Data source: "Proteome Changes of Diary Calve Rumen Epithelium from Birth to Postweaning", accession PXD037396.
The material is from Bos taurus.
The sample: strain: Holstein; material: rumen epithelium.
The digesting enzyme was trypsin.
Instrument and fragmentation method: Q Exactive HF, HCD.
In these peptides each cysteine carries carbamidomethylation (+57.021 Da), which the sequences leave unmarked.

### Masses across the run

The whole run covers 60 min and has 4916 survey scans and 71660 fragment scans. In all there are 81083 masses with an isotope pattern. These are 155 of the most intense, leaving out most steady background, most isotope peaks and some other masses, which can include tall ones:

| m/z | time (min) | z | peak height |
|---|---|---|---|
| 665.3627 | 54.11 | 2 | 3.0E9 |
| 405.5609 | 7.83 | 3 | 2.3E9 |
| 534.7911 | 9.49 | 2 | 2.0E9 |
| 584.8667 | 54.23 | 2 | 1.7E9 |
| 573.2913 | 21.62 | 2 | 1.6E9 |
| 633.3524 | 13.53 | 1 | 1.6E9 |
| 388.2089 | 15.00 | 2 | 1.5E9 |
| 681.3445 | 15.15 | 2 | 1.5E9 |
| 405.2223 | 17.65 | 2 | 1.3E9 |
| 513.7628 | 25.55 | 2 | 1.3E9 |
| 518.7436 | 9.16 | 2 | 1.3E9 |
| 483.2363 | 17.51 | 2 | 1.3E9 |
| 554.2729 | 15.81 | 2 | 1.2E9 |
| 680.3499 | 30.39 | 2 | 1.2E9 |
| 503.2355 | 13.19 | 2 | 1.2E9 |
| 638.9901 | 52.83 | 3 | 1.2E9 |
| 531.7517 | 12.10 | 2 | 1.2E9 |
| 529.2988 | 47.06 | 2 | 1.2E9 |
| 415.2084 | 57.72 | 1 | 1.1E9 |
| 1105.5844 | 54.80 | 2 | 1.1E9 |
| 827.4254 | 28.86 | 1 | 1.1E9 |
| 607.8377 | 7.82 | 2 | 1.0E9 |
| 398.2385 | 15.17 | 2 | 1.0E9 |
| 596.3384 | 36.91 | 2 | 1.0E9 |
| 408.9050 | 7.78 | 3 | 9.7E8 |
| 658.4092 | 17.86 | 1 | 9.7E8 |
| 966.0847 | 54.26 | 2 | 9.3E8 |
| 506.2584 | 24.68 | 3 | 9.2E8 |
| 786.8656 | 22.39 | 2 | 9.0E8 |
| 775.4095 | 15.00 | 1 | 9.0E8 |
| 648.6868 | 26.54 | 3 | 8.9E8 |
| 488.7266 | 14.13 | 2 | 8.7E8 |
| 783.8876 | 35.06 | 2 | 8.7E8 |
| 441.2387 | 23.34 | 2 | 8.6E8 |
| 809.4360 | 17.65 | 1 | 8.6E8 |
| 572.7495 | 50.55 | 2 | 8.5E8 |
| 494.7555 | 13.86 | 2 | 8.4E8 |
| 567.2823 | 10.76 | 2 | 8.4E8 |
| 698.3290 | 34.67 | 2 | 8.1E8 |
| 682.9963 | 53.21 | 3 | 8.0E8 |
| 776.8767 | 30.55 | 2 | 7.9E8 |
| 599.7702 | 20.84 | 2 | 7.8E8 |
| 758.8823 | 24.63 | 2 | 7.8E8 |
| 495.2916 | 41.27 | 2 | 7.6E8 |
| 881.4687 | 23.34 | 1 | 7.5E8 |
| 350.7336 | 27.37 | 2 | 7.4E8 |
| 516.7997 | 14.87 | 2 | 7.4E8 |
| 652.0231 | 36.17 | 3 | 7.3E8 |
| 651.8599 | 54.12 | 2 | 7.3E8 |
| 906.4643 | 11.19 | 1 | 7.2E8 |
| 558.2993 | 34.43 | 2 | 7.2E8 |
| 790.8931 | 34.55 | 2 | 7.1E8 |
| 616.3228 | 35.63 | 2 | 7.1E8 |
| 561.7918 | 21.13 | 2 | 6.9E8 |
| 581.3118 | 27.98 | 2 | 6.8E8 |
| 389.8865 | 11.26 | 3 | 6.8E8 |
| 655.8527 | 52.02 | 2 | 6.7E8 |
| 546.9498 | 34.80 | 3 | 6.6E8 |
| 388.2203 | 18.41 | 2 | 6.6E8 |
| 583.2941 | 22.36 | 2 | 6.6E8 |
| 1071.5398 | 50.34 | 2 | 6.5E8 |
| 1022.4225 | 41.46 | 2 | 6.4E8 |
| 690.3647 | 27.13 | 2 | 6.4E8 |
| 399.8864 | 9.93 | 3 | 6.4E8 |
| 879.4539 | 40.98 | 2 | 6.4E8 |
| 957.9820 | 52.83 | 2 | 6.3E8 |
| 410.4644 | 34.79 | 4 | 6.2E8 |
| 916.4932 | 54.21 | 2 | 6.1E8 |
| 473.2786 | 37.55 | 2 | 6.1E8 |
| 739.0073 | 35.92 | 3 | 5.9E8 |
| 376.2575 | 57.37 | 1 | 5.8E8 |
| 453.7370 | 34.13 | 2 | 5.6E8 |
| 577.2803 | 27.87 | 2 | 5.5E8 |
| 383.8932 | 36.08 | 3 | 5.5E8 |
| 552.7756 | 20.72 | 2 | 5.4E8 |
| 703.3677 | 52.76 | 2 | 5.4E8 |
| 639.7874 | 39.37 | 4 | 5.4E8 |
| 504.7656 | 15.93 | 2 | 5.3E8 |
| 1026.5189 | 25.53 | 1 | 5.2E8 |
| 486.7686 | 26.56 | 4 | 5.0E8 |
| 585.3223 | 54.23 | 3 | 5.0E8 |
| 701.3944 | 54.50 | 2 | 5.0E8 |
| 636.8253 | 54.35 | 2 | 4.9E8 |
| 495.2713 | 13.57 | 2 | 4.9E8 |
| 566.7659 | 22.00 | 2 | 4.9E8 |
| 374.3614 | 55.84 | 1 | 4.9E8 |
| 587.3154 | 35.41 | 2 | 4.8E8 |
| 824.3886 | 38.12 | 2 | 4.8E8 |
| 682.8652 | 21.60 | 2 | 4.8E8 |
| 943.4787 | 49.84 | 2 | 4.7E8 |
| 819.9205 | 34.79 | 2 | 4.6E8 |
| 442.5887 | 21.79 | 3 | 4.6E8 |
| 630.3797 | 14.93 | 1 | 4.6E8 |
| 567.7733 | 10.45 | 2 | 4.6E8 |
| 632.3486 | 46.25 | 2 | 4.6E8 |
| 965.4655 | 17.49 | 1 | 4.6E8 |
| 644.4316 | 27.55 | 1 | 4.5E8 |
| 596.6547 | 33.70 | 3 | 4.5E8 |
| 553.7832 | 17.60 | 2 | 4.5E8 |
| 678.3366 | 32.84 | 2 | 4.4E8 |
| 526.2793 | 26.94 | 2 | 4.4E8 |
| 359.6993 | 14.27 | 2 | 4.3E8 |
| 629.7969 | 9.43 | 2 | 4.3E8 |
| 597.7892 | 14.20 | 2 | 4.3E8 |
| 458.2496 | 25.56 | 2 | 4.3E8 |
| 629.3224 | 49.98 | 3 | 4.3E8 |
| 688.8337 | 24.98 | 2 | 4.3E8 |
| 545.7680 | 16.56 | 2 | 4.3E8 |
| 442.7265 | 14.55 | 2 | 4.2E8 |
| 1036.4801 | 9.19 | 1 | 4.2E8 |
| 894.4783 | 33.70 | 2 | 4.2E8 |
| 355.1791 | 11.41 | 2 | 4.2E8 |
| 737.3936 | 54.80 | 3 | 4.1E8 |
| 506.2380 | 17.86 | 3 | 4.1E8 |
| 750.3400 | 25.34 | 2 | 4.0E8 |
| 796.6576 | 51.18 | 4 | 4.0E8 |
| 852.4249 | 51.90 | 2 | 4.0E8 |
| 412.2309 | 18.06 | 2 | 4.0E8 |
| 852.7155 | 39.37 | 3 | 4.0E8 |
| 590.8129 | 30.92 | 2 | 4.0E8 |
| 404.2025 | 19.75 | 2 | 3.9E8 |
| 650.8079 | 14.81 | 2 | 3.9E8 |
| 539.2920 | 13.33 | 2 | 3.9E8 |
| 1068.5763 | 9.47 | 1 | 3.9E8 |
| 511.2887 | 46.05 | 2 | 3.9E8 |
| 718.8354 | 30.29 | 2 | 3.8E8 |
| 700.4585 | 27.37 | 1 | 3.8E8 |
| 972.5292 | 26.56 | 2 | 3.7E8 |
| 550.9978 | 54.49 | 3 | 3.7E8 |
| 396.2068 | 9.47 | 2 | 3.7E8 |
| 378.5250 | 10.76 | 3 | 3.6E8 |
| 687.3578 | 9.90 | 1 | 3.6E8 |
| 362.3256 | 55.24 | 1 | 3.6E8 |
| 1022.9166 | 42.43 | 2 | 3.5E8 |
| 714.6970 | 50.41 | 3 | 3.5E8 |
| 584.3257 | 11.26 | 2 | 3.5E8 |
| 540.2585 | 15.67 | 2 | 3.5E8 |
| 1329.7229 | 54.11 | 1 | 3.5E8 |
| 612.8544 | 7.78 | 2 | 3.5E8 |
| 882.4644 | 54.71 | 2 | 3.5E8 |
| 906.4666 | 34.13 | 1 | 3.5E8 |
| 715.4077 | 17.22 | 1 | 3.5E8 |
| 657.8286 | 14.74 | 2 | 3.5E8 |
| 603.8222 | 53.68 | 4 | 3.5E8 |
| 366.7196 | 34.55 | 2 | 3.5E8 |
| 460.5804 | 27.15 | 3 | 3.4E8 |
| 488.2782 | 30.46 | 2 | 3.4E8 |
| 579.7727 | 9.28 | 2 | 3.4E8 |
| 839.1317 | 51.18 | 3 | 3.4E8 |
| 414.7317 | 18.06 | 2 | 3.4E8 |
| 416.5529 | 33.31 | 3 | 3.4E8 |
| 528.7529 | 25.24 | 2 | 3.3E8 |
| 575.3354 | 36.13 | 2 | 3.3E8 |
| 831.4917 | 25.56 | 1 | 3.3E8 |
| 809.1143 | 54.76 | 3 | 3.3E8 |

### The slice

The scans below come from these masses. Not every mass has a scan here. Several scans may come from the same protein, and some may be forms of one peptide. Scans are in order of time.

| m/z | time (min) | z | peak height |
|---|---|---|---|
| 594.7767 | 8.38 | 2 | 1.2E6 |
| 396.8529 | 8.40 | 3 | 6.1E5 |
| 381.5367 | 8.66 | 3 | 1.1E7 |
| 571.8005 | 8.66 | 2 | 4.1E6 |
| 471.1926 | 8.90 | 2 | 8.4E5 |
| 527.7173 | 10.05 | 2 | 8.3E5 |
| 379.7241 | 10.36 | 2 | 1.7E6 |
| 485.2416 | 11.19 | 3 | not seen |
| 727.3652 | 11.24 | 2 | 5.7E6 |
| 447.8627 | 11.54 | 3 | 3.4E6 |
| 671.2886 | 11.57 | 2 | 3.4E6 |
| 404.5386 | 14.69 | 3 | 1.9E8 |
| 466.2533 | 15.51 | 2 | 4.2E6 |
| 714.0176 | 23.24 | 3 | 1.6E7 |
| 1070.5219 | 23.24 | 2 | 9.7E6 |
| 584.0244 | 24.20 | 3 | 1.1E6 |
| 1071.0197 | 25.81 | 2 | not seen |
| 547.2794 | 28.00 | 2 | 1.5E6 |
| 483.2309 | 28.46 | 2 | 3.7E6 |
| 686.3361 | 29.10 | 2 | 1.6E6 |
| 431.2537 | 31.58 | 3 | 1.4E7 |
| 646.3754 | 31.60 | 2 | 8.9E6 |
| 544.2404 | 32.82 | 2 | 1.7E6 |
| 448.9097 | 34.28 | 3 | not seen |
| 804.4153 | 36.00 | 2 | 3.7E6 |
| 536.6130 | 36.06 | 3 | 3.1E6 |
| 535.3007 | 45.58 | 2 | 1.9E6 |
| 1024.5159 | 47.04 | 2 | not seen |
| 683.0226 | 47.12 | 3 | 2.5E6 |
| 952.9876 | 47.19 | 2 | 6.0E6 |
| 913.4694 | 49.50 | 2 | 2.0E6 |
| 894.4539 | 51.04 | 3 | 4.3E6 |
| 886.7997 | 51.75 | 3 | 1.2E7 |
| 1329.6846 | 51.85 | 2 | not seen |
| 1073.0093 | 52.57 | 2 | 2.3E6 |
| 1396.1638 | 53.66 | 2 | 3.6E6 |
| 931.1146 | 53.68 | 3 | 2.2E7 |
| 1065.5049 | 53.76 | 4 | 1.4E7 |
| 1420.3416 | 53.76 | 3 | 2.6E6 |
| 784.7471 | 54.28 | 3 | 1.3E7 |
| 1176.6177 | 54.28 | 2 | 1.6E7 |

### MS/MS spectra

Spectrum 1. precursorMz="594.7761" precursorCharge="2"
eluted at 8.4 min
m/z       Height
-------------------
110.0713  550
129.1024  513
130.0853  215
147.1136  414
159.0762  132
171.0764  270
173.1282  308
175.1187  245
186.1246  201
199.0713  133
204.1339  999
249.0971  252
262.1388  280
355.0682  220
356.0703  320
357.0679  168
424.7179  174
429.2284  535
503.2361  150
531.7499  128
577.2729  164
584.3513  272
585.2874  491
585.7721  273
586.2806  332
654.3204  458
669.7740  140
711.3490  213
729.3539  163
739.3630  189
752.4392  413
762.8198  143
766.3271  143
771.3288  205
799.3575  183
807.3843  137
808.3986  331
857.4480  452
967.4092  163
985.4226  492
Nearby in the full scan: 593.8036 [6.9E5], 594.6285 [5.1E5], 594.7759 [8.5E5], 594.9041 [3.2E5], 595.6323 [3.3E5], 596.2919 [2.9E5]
Peptide call: ESDPVRDADGK
Probability: 0.90
Assigned peaks:
129.1024 → y1-H2O
130.0853 → y1-NH3
147.1136 → y1
186.1246 → y2-H2O
199.0713 → b2-H2O
204.1339 → y2
429.2284 → y8^2
585.7721 → precursor-H2O^2
654.3204 → int. PVRDAD
799.3575 → b7
857.4480 → y8
967.4092 → b9-H2O
985.4226 → b9

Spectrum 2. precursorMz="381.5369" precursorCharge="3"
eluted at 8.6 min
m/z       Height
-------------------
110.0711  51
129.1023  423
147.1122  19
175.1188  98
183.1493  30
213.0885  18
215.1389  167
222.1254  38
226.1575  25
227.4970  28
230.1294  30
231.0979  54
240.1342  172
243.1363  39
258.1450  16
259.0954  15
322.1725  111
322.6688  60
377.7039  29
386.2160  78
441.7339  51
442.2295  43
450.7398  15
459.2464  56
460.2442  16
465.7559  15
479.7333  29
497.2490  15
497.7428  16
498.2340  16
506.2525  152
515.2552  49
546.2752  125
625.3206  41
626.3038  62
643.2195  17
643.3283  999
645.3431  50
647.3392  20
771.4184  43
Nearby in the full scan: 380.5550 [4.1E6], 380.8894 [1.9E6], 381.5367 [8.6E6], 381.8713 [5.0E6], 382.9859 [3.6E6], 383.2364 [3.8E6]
Peptide call: LEEKPSHFR
Probability: 0.99
Assigned peaks:
110.0711 → imm H
175.1188 → y1
215.1389 → a2
230.1294 → y3^2
240.1342 → int. EK-H2O
243.1363 → b2
258.1450 → int. EK
322.1725 → y5^2
377.7039 → y6-NH3^2
386.2160 → y6^2
441.7339 → y7-H2O^2
442.2295 → y7-NH3^2
450.7398 → y7^2
459.2464 → y3
506.2525 → y8-H2O^2
515.2552 → y8^2
546.2752 → y4
625.3206 → y5-H2O
626.3038 → y5-NH3
643.3283 → y5
771.4184 → y6

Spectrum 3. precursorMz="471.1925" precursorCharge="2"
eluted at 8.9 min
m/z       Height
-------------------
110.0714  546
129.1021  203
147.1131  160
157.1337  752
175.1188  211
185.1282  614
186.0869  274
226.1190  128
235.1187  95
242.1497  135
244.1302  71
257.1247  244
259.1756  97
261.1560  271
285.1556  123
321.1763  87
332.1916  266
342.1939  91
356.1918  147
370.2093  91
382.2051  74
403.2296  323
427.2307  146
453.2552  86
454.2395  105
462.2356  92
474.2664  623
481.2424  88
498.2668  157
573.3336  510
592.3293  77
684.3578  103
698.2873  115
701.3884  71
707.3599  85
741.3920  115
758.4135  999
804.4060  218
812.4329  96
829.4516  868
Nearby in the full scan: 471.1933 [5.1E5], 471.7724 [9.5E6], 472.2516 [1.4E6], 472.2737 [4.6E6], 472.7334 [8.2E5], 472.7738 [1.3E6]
Peptide call: DQCAEYR
Probability: 0.90
Assigned peaks:
175.1188 → y1
698.2873 → y5
Probably mixed in: IAGQVAAANK (2+), giving y1 147.1131, b2 185.1282, b3 242.1497, y2 261.1560, y3 332.1916, b4 370.2093, y4 403.2296, y5 474.2664, y6 573.3336, y8 758.4135, y9 829.4516

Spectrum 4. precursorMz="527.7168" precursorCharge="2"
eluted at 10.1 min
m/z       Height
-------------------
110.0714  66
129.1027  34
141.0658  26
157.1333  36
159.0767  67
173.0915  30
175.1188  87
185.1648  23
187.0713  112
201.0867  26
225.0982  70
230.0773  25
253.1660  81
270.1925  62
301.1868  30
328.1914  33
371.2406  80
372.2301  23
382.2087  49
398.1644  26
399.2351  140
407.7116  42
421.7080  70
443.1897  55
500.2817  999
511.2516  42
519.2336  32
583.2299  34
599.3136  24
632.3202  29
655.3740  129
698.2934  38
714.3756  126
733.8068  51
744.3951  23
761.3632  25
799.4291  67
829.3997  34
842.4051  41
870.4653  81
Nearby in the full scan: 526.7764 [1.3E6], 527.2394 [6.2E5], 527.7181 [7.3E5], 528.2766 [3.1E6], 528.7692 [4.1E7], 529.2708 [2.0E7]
Peptide call: NDELM(ox)CTR
Probability: 0.90
Assigned peaks:
175.1188 → y1
230.0773 → b2
519.2336 → y4-CH4SO
583.2299 → y4
632.3202 → y5-CH4SO
761.3632 → y6-CH4SO

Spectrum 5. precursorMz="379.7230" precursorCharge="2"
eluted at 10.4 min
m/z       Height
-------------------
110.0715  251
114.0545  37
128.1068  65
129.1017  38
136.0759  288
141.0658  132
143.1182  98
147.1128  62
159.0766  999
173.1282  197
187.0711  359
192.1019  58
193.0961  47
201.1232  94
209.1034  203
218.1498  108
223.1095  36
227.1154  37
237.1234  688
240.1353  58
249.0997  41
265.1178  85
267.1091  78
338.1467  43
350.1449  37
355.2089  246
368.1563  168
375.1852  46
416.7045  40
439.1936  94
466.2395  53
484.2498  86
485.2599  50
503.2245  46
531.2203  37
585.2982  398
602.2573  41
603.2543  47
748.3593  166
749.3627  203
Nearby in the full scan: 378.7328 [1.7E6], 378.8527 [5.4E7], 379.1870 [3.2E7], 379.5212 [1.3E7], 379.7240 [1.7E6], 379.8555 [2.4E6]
Peptide call: VALQEAK
Probability: 0.35
Other contenders: VALQAEK [0.10]; VAVDNIK [0.05]; something else [0.50]
Assigned peaks under the best match:
129.1017 → y1-H2O
143.1182 → a2
147.1128 → y1
201.1232 → y2-NH3
218.1498 → y2

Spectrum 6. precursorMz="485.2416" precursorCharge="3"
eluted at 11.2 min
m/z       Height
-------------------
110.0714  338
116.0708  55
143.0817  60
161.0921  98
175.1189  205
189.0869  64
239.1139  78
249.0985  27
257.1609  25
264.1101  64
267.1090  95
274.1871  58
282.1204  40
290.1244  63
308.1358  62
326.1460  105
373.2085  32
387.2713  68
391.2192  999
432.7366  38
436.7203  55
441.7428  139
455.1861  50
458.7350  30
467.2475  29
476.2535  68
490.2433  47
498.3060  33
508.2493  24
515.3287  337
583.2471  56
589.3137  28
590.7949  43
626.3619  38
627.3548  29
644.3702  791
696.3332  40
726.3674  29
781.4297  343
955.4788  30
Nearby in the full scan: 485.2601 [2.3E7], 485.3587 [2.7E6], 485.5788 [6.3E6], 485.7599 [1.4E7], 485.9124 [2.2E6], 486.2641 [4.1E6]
Peptide call: ATTPQTQHVSPMR
Probability: 0.90
Assigned peaks:
110.0714 → imm H
175.1189 → y1
490.2433 → y4
589.3137 → y5
590.7949 → y10^2
726.3674 → y6
955.4788 → y8

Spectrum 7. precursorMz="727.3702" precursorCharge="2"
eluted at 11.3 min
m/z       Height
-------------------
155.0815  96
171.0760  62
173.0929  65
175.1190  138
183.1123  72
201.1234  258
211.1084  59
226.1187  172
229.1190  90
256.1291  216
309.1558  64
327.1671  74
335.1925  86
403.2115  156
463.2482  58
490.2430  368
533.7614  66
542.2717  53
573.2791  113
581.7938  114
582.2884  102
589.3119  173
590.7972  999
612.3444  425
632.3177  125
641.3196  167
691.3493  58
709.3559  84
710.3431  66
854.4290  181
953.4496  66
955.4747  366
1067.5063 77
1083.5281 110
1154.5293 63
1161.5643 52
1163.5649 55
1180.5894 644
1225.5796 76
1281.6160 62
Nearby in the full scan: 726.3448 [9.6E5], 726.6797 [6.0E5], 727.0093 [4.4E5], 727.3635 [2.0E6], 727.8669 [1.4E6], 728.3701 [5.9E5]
The same neutral mass as scan 6, at another charge and at about the same time. Shared peaks include scan 6's y1, y4, y5, y8 and y10^2.
Peptide call: ATTPQTQHVSPMR
Probability: 0.90
Assigned peaks:
155.0815 → b2-H2O
173.0929 → b2
175.1190 → y1
226.1187 → int. PQ
256.1291 → b3-H2O
309.1558 → int. TPQ-H2O
327.1671 → int. TPQ
403.2115 → y3
490.2430 → y4
533.7614 → y9-NH3^2
542.2717 → y9^2
581.7938 → y10-H2O^2
582.2884 → b6-H2O
589.3119 → y5
590.7972 → y10^2
632.3177 → y11-H2O^2
641.3196 → y11^2
691.3493 → int. PQTQHV
710.3431 → b7-H2O
854.4290 → y7
955.4747 → y8
1083.5281 → y9
1163.5649 → y10-NH3
1180.5894 → y10
Probably mixed in: EVASNTEM(ox)IQTSK (2+), giving b2 229.1190, y3 335.1925, y4 463.2482, y9 1067.5063, y10 1154.5293

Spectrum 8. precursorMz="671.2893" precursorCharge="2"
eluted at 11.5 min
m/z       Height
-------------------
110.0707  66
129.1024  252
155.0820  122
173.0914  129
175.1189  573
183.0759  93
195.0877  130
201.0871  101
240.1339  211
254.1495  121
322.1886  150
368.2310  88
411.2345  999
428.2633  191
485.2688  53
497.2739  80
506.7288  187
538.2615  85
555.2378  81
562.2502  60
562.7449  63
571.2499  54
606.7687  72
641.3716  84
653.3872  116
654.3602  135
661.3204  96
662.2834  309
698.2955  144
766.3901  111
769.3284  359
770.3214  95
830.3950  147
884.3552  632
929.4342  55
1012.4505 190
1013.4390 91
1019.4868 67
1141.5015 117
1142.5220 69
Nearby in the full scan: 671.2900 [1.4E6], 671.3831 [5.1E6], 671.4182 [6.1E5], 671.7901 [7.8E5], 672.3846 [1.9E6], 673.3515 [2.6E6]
Peptide call: EAEKDACSEFR
Probability: 0.99
Assigned peaks:
173.0914 → a2
175.1189 → y1
183.0759 → b2-H2O
201.0871 → b2
322.1886 → y2
506.7288 → y8^2
538.2615 → y4
555.2378 → b5-H2O
562.2502 → y9-H2O^2
571.2499 → y9^2
606.7687 → y10^2
662.2834 → precursor-H2O^2
698.2955 → y5
769.3284 → y6
884.3552 → y7
1012.4505 → y8
1141.5015 → y9

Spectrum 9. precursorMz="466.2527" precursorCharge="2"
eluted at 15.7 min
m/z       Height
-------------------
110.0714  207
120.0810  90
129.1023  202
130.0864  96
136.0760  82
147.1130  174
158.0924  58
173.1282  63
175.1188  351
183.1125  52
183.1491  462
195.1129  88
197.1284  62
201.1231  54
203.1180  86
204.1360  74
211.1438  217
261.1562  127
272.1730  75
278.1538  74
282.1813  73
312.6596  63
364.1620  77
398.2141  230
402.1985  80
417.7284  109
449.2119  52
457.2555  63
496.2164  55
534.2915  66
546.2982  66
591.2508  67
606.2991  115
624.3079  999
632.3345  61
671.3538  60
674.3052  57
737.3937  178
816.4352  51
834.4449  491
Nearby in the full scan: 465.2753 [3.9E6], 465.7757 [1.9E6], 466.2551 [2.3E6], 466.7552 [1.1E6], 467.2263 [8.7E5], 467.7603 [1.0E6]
Peptide call: PPLPEHGGK
Probability: 0.99
Assigned peaks:
110.0714 → imm H
129.1023 → y1-H2O
130.0864 → y1-NH3
147.1130 → y1
183.1491 → int. PL-CO
195.1129 → b2
204.1360 → y2
211.1438 → int. PL
261.1562 → y3
312.6596 → y6^2
364.1620 → int. PEH
398.2141 → y4
417.7284 → y8^2
457.2555 → precursor-H2O^2
534.2915 → b5
606.2991 → y6-H2O
624.3079 → y6
671.3538 → b6
737.3937 → y7
816.4352 → y8-H2O
834.4449 → y8

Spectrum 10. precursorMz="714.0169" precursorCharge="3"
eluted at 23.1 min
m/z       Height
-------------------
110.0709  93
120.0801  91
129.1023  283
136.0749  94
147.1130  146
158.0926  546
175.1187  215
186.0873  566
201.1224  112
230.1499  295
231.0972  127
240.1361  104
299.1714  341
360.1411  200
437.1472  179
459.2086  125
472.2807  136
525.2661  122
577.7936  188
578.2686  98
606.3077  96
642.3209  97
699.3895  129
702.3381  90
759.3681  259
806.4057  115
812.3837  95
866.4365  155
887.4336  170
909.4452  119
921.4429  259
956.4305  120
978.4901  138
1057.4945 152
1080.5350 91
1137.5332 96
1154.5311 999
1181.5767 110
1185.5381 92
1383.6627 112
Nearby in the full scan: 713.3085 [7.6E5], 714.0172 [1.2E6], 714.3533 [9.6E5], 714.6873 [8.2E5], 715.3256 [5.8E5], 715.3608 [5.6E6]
Peptide call: NALTEEVTKPTGSTADQSYK
Probability: 0.99
Assigned peaks:
129.1023 → y1-H2O
136.0749 → imm Y
147.1130 → y1
158.0926 → a2
186.0873 → b2
201.1224 → int. VT
230.1499 → int. TK
231.0972 → int. TE
299.1714 → b3
360.1411 → int. TEE
459.2086 → int. TEEV
525.2661 → y4
812.3837 → y7
921.4429 → y17^2
956.4305 → y9
1154.5311 → y11
1383.6627 → y13

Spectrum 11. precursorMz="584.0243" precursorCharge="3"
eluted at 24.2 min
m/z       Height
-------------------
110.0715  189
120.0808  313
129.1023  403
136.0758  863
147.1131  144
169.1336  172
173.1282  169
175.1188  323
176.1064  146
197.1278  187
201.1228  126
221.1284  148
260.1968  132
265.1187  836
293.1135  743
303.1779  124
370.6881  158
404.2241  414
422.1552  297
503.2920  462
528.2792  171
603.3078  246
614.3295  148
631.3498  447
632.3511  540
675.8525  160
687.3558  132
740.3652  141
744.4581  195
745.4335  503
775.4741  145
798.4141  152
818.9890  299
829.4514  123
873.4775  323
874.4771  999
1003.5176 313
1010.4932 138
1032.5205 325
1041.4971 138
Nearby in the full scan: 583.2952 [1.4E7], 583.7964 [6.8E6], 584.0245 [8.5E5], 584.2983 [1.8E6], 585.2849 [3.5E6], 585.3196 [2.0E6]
Peptide call: ISSQGVLRPEKPVVLK
Probability: 0.90
Assigned peaks:
129.1023 → y1-H2O
147.1131 → y1
173.1282 → a2
201.1228 → b2
260.1968 → y2
775.4741 → y14^2
818.9890 → y15^2

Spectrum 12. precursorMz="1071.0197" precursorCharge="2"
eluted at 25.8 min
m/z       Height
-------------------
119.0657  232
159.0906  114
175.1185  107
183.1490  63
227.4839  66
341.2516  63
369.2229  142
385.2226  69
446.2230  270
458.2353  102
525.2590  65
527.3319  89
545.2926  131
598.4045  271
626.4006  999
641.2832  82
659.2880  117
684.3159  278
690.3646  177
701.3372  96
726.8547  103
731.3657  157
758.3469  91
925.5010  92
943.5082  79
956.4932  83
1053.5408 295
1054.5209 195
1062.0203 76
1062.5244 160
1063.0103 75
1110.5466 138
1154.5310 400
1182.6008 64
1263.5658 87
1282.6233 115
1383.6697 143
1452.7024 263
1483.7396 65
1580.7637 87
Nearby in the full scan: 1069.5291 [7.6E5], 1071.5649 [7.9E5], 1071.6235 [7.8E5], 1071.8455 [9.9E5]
Against scan 10, this peptide measures about 1.00 Da heavier. Shared peaks include scan 10's y4, y11 and y13.
Peptide call: N(deam)ALTEEVTKPTGSTADQSYK
Probability: 0.85
Other contenders: something else [0.15]
Assigned peaks:
525.2590 → y4
641.2832 → b6-H2O
659.2880 → b6
758.3469 → b7
1062.0203 → precursor-H2O^2
1062.5244 → precursor-H2O^2 iso1
1154.5310 → y11
1282.6233 → y12
1383.6697 → y13
1483.7396 → b15-H2O

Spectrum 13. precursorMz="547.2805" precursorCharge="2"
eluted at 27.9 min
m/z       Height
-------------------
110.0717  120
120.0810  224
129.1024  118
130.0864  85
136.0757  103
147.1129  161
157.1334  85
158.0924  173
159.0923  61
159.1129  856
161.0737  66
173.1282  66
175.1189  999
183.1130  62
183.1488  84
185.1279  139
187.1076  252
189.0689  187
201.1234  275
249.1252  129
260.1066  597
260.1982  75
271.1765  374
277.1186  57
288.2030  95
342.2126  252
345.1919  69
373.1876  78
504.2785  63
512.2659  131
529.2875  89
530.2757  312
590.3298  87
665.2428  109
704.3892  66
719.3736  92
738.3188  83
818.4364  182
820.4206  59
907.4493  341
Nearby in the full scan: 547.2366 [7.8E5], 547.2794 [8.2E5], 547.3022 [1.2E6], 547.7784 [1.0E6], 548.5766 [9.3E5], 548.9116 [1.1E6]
Peptide call: SVSTEGSWLK
Probability: 0.99
Assigned peaks:
129.1024 → y1-H2O
130.0864 → y1-NH3
147.1129 → y1
159.0923 → imm W
159.1129 → a2
187.1076 → b2
260.1982 → y2
590.3298 → y5
719.3736 → y6
820.4206 → y7
907.4493 → y8

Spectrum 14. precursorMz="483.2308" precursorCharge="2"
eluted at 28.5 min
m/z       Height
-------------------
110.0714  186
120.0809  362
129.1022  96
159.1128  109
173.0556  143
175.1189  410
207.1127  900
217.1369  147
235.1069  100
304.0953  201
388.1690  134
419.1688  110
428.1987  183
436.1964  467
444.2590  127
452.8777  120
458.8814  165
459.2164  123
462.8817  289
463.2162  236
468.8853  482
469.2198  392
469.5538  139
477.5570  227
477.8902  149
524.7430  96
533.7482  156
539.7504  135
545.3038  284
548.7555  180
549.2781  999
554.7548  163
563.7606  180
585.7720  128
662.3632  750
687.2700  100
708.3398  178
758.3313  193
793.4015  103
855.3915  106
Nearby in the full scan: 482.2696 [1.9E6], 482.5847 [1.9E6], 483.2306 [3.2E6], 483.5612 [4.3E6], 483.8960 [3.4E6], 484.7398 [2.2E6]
Peptide call: N(deam)GMLICTR
Probability: 0.98
Assigned peaks:
173.0556 → b2
175.1189 → y1
304.0953 → b3
419.1688 → y3-NH3
436.1964 → y3
549.2781 → y4
662.3632 → y5
793.4015 → y6

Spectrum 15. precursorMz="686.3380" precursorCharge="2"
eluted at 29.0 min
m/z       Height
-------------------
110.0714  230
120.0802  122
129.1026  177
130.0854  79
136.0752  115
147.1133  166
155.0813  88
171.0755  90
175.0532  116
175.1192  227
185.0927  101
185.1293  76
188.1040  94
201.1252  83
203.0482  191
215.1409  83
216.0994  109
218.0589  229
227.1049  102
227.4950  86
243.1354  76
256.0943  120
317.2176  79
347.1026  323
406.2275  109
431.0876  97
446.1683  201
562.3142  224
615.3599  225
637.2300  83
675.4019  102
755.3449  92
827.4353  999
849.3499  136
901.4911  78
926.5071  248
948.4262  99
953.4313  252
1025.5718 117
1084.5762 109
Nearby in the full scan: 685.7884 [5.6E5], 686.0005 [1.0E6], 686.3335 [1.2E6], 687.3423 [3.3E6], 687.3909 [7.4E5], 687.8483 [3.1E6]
Peptide call: GCEVVPDVNVAGR
Probability: 0.99
Assigned peaks:
175.1192 → y1
218.0589 → b2
347.1026 → b3
446.1683 → b4
615.3599 → y6
827.4353 → y8
926.5071 → y9
1025.5718 → y10

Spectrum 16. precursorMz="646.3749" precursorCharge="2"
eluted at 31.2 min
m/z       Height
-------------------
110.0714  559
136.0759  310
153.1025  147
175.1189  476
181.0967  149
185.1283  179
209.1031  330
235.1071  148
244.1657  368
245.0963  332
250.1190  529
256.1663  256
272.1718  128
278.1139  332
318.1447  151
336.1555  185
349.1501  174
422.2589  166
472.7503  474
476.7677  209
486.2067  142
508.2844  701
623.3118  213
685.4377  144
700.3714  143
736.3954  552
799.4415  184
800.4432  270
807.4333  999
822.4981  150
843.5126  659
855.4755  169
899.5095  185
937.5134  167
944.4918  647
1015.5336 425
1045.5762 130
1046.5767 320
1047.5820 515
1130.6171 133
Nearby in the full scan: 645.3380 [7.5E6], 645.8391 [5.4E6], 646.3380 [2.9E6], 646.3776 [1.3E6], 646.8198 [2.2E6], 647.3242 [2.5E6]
Peptide call: LAAVDHINAVIR
Probability: 0.99
Assigned peaks:
110.0714 → imm H
175.1189 → y1
185.1283 → b2
256.1663 → b3
685.4377 → y6
822.4981 → y7
937.5134 → y8

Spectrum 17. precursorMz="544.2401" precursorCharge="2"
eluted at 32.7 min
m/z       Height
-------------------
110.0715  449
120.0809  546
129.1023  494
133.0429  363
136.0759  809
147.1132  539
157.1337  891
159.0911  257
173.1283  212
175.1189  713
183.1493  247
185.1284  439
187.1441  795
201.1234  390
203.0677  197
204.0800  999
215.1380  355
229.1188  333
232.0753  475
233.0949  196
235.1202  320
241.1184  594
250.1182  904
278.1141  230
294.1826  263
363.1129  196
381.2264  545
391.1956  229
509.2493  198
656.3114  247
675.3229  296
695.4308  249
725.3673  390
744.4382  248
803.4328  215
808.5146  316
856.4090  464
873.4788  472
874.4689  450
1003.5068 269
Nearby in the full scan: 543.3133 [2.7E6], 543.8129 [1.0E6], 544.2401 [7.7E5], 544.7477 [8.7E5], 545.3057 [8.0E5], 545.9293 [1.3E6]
Peptide call: CAMCASLFK
Probability: 0.99
Assigned peaks:
120.0809 → imm F
129.1023 → y1-H2O
133.0429 → a1
147.1132 → y1
204.0800 → a2
232.0753 → b2
294.1826 → y2
363.1129 → b3
725.3673 → y6
856.4090 → y7

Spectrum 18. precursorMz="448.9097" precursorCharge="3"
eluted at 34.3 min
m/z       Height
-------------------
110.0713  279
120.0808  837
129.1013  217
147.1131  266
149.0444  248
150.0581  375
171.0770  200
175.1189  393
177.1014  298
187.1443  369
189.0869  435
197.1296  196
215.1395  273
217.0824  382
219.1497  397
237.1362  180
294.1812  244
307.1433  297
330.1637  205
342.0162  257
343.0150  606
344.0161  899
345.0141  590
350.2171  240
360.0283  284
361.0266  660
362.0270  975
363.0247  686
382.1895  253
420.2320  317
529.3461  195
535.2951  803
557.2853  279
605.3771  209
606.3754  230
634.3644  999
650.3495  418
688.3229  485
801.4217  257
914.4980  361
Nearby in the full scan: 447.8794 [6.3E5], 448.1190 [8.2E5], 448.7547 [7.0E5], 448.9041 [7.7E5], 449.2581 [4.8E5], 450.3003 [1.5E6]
Peptide call: LTSELIMHICK
Probability: 0.90
Assigned peaks:
110.0713 → imm H
129.1013 → y1-H2O
147.1131 → y1
187.1443 → a2
197.1296 → b2-H2O
215.1395 → b2
307.1433 → y2
382.1895 → int. IMH
420.2320 → y3
557.2853 → y4
688.3229 → y5
801.4217 → y6
914.4980 → y7

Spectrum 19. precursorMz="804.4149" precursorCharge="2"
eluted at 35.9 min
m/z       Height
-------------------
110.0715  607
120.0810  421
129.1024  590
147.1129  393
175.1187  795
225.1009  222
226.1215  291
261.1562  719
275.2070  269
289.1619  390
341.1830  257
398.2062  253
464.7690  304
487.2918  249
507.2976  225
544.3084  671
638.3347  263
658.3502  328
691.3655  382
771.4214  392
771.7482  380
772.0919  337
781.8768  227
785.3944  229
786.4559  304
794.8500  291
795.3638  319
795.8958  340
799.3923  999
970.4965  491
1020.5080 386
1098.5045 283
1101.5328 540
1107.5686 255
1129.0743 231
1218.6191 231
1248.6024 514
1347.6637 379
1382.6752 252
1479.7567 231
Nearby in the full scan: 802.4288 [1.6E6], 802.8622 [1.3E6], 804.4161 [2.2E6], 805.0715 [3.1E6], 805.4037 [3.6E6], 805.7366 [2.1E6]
Peptide call: KPFQSPDGIMFVNK
Probability: 0.99
Assigned peaks:
120.0810 → imm F
129.1024 → y1-H2O
147.1129 → y1
261.1562 → y2
507.2976 → y4
638.3347 → y5
795.8958 → precursor-NH3^2
970.4965 → b9
1020.5080 → y9
1101.5328 → b10
1107.5686 → y10
1248.6024 → b11
1347.6637 → b12
1382.6752 → y12
1479.7567 → y13

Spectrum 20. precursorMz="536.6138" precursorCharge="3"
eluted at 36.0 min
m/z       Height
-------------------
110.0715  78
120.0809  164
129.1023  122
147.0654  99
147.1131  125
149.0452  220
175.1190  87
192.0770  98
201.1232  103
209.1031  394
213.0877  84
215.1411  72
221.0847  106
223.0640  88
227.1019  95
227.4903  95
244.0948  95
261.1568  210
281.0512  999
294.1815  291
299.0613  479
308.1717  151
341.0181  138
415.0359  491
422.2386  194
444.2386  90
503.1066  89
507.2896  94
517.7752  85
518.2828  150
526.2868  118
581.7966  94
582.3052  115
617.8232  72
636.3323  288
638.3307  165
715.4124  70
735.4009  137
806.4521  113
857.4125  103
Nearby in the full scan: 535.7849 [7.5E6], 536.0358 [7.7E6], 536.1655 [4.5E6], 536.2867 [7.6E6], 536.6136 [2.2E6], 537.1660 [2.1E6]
The same neutral mass as scan 19, in a different charge state and at about the same time. Recurring here: that scan's y1, y2, y4 and y5.
Peptide call: KPFQSPDGIMFVNK
Probability: 0.90
Assigned peaks:
120.0809 → imm F
129.1023 → y1-H2O
147.1131 → y1
261.1568 → y2
507.2896 → y4
638.3307 → y5
857.4125 → b8

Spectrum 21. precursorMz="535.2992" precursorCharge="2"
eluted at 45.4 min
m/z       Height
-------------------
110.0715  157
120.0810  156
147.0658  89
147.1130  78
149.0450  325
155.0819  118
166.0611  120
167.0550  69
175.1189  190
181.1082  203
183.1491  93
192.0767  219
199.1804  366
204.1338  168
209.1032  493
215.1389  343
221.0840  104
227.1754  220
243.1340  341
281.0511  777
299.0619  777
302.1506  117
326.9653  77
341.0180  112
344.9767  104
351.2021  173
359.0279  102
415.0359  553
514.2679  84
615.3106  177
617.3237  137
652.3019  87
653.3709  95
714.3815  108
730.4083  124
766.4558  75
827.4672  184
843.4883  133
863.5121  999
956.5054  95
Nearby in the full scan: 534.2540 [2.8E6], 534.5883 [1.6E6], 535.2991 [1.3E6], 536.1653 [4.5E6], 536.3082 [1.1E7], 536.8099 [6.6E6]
Peptide call: IELVTYFGK
Probability: 0.99
Assigned peaks:
120.0810 → imm F
147.1130 → y1
204.1338 → y2
215.1389 → a2
243.1340 → b2
351.2021 → y3
514.2679 → y4
615.3106 → y5
714.3815 → y6
827.4672 → y7
956.5054 → y8

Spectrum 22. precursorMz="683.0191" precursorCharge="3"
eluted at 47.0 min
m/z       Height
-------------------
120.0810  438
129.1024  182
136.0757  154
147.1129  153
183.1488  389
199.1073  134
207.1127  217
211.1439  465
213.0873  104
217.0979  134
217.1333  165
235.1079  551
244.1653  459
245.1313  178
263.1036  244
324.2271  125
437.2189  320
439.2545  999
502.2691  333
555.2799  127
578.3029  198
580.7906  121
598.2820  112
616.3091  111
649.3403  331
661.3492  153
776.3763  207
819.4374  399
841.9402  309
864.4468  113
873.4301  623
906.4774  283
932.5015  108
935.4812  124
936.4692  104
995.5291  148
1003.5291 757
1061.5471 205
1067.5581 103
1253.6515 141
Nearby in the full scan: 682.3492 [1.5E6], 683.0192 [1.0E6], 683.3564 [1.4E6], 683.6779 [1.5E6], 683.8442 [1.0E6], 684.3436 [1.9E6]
Peptide call: VSFLDKEIEIPDASQVEK
Probability: 0.90
Assigned peaks:
120.0810 → imm F
129.1024 → y1-H2O
147.1129 → y1
437.2189 → y8^2
598.2820 → int. PDASQV
661.3492 → y6
776.3763 → y7
873.4301 → y8
932.5015 → b8
1061.5471 → b9
Probably mixed in: DFTPSGIAGAFQR (2+), giving b2 263.1036, y5 578.3029, y6 649.3403, y9 906.4774, y10 1003.5291

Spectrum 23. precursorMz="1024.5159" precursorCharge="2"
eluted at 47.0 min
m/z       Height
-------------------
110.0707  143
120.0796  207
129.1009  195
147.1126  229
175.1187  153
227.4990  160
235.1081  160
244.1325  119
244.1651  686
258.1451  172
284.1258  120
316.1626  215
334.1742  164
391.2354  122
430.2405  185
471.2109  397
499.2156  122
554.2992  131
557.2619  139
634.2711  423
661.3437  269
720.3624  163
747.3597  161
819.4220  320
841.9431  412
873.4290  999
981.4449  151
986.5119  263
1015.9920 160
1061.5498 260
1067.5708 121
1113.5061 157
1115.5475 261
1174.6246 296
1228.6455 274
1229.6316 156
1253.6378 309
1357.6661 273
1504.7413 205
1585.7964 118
Peptide call: VSFLDKEIEIPDASQVEK at M+1
Probability: 0.70
Other contenders: something else [0.30]
Assigned peaks:
120.0796 → imm F
129.1009 → y1-H2O
147.1126 → y1
235.1081 → int. SF
258.1451 → y2-H2O
316.1626 → b3-H2O
334.1742 → b3
499.2156 → int. PDASQ
661.3437 → y6
720.3624 → b13-H2O^2
819.4220 → b7
873.4290 → y8
986.5119 → y9
1061.5498 → b9
1115.5475 → y10
1174.6246 → b10
1228.6455 → y11
1357.6661 → y12

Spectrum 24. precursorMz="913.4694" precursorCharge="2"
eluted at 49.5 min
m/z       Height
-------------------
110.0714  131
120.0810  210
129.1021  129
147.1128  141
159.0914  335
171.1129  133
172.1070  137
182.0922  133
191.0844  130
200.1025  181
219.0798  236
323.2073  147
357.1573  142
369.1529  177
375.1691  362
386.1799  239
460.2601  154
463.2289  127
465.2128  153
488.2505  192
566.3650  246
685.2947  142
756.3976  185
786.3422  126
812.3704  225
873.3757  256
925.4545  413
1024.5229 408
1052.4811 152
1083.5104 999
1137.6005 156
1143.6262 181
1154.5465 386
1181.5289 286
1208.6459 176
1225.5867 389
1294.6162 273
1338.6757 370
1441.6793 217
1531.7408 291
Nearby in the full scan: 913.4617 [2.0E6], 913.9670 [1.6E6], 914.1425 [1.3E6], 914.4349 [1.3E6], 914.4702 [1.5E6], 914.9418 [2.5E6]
Peptide call: SMVGIIAAPLSTGYCASK
Probability: 0.99
Assigned peaks:
129.1021 → y1-H2O
147.1128 → y1
171.1129 → int. GI
191.0844 → a2
219.0798 → b2
357.1573 → b4-H2O
375.1691 → b4
460.2601 → a5
465.2128 → y4
488.2505 → b5
685.2947 → y6
786.3422 → y7
873.3757 → y8
1083.5104 → y10
1154.5465 → y11
1225.5867 → y12
1338.6757 → y13

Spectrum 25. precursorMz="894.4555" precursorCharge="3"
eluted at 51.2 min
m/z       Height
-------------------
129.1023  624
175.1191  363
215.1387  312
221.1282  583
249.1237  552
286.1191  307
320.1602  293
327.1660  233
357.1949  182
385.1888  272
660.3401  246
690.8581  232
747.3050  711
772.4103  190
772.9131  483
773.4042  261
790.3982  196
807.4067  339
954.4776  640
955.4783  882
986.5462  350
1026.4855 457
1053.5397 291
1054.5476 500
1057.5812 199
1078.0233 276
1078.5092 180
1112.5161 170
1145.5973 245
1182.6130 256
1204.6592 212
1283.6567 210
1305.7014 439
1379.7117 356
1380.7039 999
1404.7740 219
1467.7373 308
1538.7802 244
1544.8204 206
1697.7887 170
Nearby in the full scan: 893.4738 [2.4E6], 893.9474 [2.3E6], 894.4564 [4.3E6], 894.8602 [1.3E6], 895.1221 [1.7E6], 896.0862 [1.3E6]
Peptide call: QSDILSVLKPAVGNANDVIPECADR
Probability: 0.60
Other contenders: something else [0.40]
Assigned peaks:
175.1191 → y1
747.3050 → y6
1404.7740 → b14-H2O
1697.7887 → y16

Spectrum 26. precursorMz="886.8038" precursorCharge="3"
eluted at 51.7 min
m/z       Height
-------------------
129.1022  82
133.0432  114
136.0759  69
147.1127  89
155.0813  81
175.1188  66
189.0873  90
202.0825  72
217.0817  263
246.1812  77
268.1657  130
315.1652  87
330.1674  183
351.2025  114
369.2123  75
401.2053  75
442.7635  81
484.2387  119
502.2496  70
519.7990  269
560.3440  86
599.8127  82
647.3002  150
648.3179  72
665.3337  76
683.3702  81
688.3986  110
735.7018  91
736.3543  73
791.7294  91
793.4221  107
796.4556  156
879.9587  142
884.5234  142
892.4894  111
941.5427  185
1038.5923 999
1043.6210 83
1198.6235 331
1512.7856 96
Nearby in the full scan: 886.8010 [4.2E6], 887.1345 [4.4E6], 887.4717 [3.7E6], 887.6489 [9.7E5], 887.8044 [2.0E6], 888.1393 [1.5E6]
Peptide call: SELATYPGITISNICPGPVQSNIVK
Probability: 0.99
Assigned peaks:
129.1022 → y1-H2O
133.0432 → imm C(cam)
136.0759 → imm Y
147.1127 → y1
155.0813 → int. PG
189.0873 → a2
202.0825 → int. SN
217.0817 → b2
246.1812 → y2
268.1657 → int. PGI
315.1652 → int. ISN
330.1674 → b3
351.2025 → int. PGPV
369.2123 → int. PGIT
401.2053 → b4
442.7635 → y8^2
484.2387 → b5-H2O
502.2496 → b5
519.7990 → y10^2
560.3440 → y5
599.8127 → y11^2
647.3002 → b6-H2O
688.3986 → y6
884.5234 → y8
941.5427 → y9
1038.5923 → y10
1198.6235 → y11
1512.7856 → y14

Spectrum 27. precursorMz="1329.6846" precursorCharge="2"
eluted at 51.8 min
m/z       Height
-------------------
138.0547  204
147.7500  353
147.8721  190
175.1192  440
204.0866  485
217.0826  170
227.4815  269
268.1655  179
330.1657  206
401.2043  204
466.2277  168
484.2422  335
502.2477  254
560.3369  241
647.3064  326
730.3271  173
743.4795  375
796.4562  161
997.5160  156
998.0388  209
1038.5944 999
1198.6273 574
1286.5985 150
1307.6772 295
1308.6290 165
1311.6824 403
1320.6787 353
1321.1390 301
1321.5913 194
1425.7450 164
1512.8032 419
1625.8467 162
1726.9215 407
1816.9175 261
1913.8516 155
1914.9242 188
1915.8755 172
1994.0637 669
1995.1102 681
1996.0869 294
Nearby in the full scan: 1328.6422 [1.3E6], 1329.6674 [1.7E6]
The same neutral mass as scan 26, at another charge and at about the same time. Recurring here: that scan's b2, b3, b4, b5, y5, y10, y11 and y14.
Peptide call: SELATYPGITISNICPGPVQSNIVK
Probability: 0.99
Assigned peaks:
217.0826 → b2
268.1655 → int. PGI
330.1657 → b3
401.2043 → b4
484.2422 → b5-H2O
502.2477 → b5
560.3369 → y5
647.3064 → b6-H2O
1038.5944 → y10
1198.6273 → y11
1320.6787 → precursor-H2O^2
1425.7450 → y13
1512.8032 → y14
1625.8467 → y15
1726.9215 → y16
1994.0637 → y19

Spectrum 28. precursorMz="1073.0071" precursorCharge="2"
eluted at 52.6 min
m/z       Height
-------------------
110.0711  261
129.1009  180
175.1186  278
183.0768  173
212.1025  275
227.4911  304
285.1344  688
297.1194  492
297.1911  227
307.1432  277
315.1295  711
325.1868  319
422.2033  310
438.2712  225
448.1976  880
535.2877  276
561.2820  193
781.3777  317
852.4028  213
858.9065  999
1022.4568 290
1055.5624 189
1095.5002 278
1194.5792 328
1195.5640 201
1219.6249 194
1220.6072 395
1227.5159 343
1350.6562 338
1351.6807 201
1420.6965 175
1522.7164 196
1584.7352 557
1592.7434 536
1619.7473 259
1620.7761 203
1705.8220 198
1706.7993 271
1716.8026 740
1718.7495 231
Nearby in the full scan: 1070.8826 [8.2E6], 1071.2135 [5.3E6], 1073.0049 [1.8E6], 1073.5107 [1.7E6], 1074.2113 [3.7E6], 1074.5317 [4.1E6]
Peptide call: FHYLPFLPTTEDVYDCK
Probability: 0.90
Assigned peaks:
110.0711 → imm H
129.1009 → y1-H2O
285.1344 → b2
307.1432 → y2
448.1976 → b3
561.2820 → b4
1227.5159 → y10
1584.7352 → y13
1705.8220 → b14-H2O

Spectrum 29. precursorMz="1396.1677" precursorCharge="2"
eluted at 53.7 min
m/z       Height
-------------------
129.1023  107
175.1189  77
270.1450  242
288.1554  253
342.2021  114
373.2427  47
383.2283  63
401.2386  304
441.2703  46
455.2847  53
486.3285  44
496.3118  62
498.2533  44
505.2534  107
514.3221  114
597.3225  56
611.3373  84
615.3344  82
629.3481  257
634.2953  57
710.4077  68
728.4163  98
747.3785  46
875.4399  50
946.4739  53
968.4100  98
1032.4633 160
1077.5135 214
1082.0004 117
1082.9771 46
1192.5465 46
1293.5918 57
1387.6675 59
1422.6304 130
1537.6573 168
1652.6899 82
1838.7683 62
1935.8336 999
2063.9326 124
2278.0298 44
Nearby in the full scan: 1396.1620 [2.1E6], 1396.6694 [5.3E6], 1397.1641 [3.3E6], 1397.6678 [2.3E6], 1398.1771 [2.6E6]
Peptide call: SSILLDVKPWDDETDMAQLEACVR
Probability: 0.99
Assigned peaks:
175.1189 → y1
270.1450 → b3-H2O
288.1554 → b3
342.2021 → int. LLD
373.2427 → a4
383.2283 → b4-H2O
401.2386 → b4
441.2703 → int. LLDV
455.2847 → int. ILLD
486.3285 → a5
496.3118 → b5-H2O
505.2534 → y4
514.3221 → b5
611.3373 → b6-H2O
629.3481 → b6
634.2953 → y5
710.4077 → b7-H2O
728.4163 → b7
747.3785 → y6
875.4399 → y7
946.4739 → y8
968.4100 → y16^2
1032.4633 → y17^2
1077.5135 → y9
1082.0004 → y18^2
1192.5465 → y10
1293.5918 → y11
1387.6675 → precursor-NH3^2
1422.6304 → y12
1537.6573 → y13
1652.6899 → y14
1838.7683 → y15
1935.8336 → y16
2063.9326 → y17
2278.0298 → y19

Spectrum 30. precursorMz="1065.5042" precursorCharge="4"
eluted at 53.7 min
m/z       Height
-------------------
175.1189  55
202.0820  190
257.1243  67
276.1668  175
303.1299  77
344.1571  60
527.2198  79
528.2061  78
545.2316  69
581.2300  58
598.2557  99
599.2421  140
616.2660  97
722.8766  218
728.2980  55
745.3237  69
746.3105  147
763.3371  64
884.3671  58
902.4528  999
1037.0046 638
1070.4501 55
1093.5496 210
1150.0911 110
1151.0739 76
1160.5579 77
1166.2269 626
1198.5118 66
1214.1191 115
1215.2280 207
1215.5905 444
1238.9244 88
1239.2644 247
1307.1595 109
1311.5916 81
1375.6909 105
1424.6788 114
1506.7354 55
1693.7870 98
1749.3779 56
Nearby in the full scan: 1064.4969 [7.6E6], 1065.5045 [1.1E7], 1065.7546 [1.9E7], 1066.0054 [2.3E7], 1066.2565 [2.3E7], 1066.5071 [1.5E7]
Peptide call: SNTGGQAFPQCVFDHWQILPGDPFDNTSRPSQVVAETR
Probability: 0.90
Assigned peaks:
175.1189 → y1
202.0820 → b2
257.1243 → int. GQA
276.1668 → y2
303.1299 → b3
344.1571 → int. TGGQ
527.2198 → b6-H2O
528.2061 → b6-NH3
545.2316 → b6
598.2557 → b7-H2O
599.2421 → b7-NH3
616.2660 → b7
722.8766 → y13^2
745.3237 → b8-H2O
746.3105 → b8-NH3
763.3371 → b8
902.4528 → y16^2
1037.0046 → y19^2
1093.5496 → y20^2
1150.0911 → y21^2
1166.2269 → y30^3
1214.1191 → y22^2
1238.9244 → y32^3
1239.2644 → y32^3 iso1
1307.1595 → y23^2
1375.6909 → y24^2
1424.6788 → y25-NH3^2
1506.7354 → y26^2

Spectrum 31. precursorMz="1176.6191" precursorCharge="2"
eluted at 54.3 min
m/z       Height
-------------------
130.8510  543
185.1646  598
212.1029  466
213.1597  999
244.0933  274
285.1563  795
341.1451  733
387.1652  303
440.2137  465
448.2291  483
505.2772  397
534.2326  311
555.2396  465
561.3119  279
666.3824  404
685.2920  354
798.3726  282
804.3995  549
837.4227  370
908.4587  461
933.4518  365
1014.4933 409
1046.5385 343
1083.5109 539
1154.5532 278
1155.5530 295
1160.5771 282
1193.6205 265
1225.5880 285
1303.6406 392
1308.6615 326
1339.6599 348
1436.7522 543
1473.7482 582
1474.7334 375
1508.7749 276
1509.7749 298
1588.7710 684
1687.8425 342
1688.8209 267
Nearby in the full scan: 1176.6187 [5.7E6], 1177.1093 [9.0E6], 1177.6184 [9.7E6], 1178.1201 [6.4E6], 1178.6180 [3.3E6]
Compared with scan 24, this peptide measures about 526.30 Da heavier. Recurring here: that scan's y6, y10, y11 and y12.
Peptide call: IVTVNSMVGIIAAPLSTGYCASK
Probability: 0.90
Assigned peaks:
185.1646 → a2
213.1597 → b2
685.2920 → y6
1083.5109 → y10
1154.5532 → y11
1155.5530 → y11 iso1
1225.5880 → y12
1508.7749 → y15
1509.7749 → y15 iso1

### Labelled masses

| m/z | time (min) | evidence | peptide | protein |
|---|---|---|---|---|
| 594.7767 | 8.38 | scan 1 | ESDPVRDADGK | SPINK5 |
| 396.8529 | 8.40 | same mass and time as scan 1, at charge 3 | ESDPVRDADGK | SPINK5 |
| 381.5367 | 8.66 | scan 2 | LEEKPSHFR | SPINK5 |
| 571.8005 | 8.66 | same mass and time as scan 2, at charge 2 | LEEKPSHFR | SPINK5 |
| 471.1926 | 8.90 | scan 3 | DQCAEYR | SPINK5 |
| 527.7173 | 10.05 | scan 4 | NDELM(ox)CTR | SPINK5 |
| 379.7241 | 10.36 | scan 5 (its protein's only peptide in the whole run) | VALQEAK (only a guess) | CCNL1, if the peptide is right (rests on one peptide) |
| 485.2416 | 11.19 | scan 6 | ATTPQTQHVSPMR | EEF1D |
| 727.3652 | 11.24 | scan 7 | ATTPQTQHVSPMR | EEF1D |
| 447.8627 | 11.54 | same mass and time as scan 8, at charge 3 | EAEKDACSEFR | SPINK5 |
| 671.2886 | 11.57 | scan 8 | EAEKDACSEFR | SPINK5 |
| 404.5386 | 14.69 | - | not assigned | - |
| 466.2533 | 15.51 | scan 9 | PPLPEHGGK | ATP5PB |
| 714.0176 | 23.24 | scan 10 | NALTEEVTKPTGSTADQSYK | DHRS7 |
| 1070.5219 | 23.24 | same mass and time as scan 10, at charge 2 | NALTEEVTKPTGSTADQSYK | DHRS7 |
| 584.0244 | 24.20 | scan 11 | ISSQGVLRPEKPVVLK | CYP3A74 |
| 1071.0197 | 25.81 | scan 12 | N(deam)ALTEEVTKPTGSTADQSYK | DHRS7 |
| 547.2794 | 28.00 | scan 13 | SVSTEGSWLK | IQGAP2 |
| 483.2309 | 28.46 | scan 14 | N(deam)GMLICTR | SPINK5 |
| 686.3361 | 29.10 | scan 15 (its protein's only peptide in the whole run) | GCEVVPDVNVAGR | FERMT1 (rests on one peptide) |
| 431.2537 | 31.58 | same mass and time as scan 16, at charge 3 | LAAVDHINAVIR | IQGAP2 |
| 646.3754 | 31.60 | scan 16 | LAAVDHINAVIR | IQGAP2 |
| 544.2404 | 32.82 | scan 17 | CAMCASLFK | SPINK5 |
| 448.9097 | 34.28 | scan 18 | LTSELIMHICK | MX1 |
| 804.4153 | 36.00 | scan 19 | KPFQSPDGIMFVNK | SPINK5 |
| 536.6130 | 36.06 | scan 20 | KPFQSPDGIMFVNK | SPINK5 |
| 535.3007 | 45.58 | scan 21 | IELVTYFGK | CNP |
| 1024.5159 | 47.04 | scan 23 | VSFLDKEIEIPDASQVEK at M+1 (uncertain) | MX1, if the peptide is right |
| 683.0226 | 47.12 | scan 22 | VSFLDKEIEIPDASQVEK | MX1 |
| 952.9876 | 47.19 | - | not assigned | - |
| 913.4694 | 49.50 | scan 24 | SMVGIIAAPLSTGYCASK | DHRS7 |
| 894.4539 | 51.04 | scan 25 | QSDILSVLKPAVGNANDVIPECADR (uncertain) | IQGAP2, if the peptide is right |
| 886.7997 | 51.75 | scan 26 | SELATYPGITISNICPGPVQSNIVK | DHRS7 |
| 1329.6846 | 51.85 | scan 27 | SELATYPGITISNICPGPVQSNIVK | DHRS7 |
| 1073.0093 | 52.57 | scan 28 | FHYLPFLPTTEDVYDCK | BOLA-DRA |
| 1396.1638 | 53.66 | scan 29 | SSILLDVKPWDDETDMAQLEACVR | EEF1D |
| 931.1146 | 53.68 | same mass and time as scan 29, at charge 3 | SSILLDVKPWDDETDMAQLEACVR | EEF1D |
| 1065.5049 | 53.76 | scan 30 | SNTGGQAFPQCVFDHWQILPGDPFDNTSRPSQVVAETR | EEF2 |
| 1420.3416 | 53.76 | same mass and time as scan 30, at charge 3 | SNTGGQAFPQCVFDHWQILPGDPFDNTSRPSQVVAETR | EEF2 |
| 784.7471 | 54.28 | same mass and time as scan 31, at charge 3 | IVTVNSMVGIIAAPLSTGYCASK | DHRS7 |
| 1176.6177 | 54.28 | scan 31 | IVTVNSMVGIIAAPLSTGYCASK | DHRS7 |

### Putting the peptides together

- Scans 1, 2, 3, 4, 8, 14, 17, 19 and 20: 8 peptides of SPINK5 protein (SPINK5, A6QQG1). These scans cover residues 49-62, 440-447, 464-472, 632-642, 711-717, 730-740, 955-962 and 996-1004 of its 1091 residues.
- Scans 6, 7 and 29: 2 peptides of Elongation factor 1-delta (EEF1D, A5D989). These scans cover residues 124-136 and 195-218 of its 280 residues.
- Scans 10, 12, 24, 26, 27 and 31: 4 peptides of Dehydrogenase/reductase (SDR family) member 7 (DHRS7, Q24K14). These scans cover residues 185-207 and 219-263 of its 339 residues.
- Scans 13 and 16: 2 peptides of IQ motif containing GTPase activating protein 2 (IQGAP2, A0AAA9TLU6). These scans cover residues 308-319 and 597-606 of its 1579 residues. Scan 25 may belong here too.
- Scans 18 and 22: 2 peptides of Interferon-induced GTP-binding protein Mx1 (MX1, P79135). These scans cover residues 113-130 and 316-326 of its 648 residues. Scan 23 may belong here too.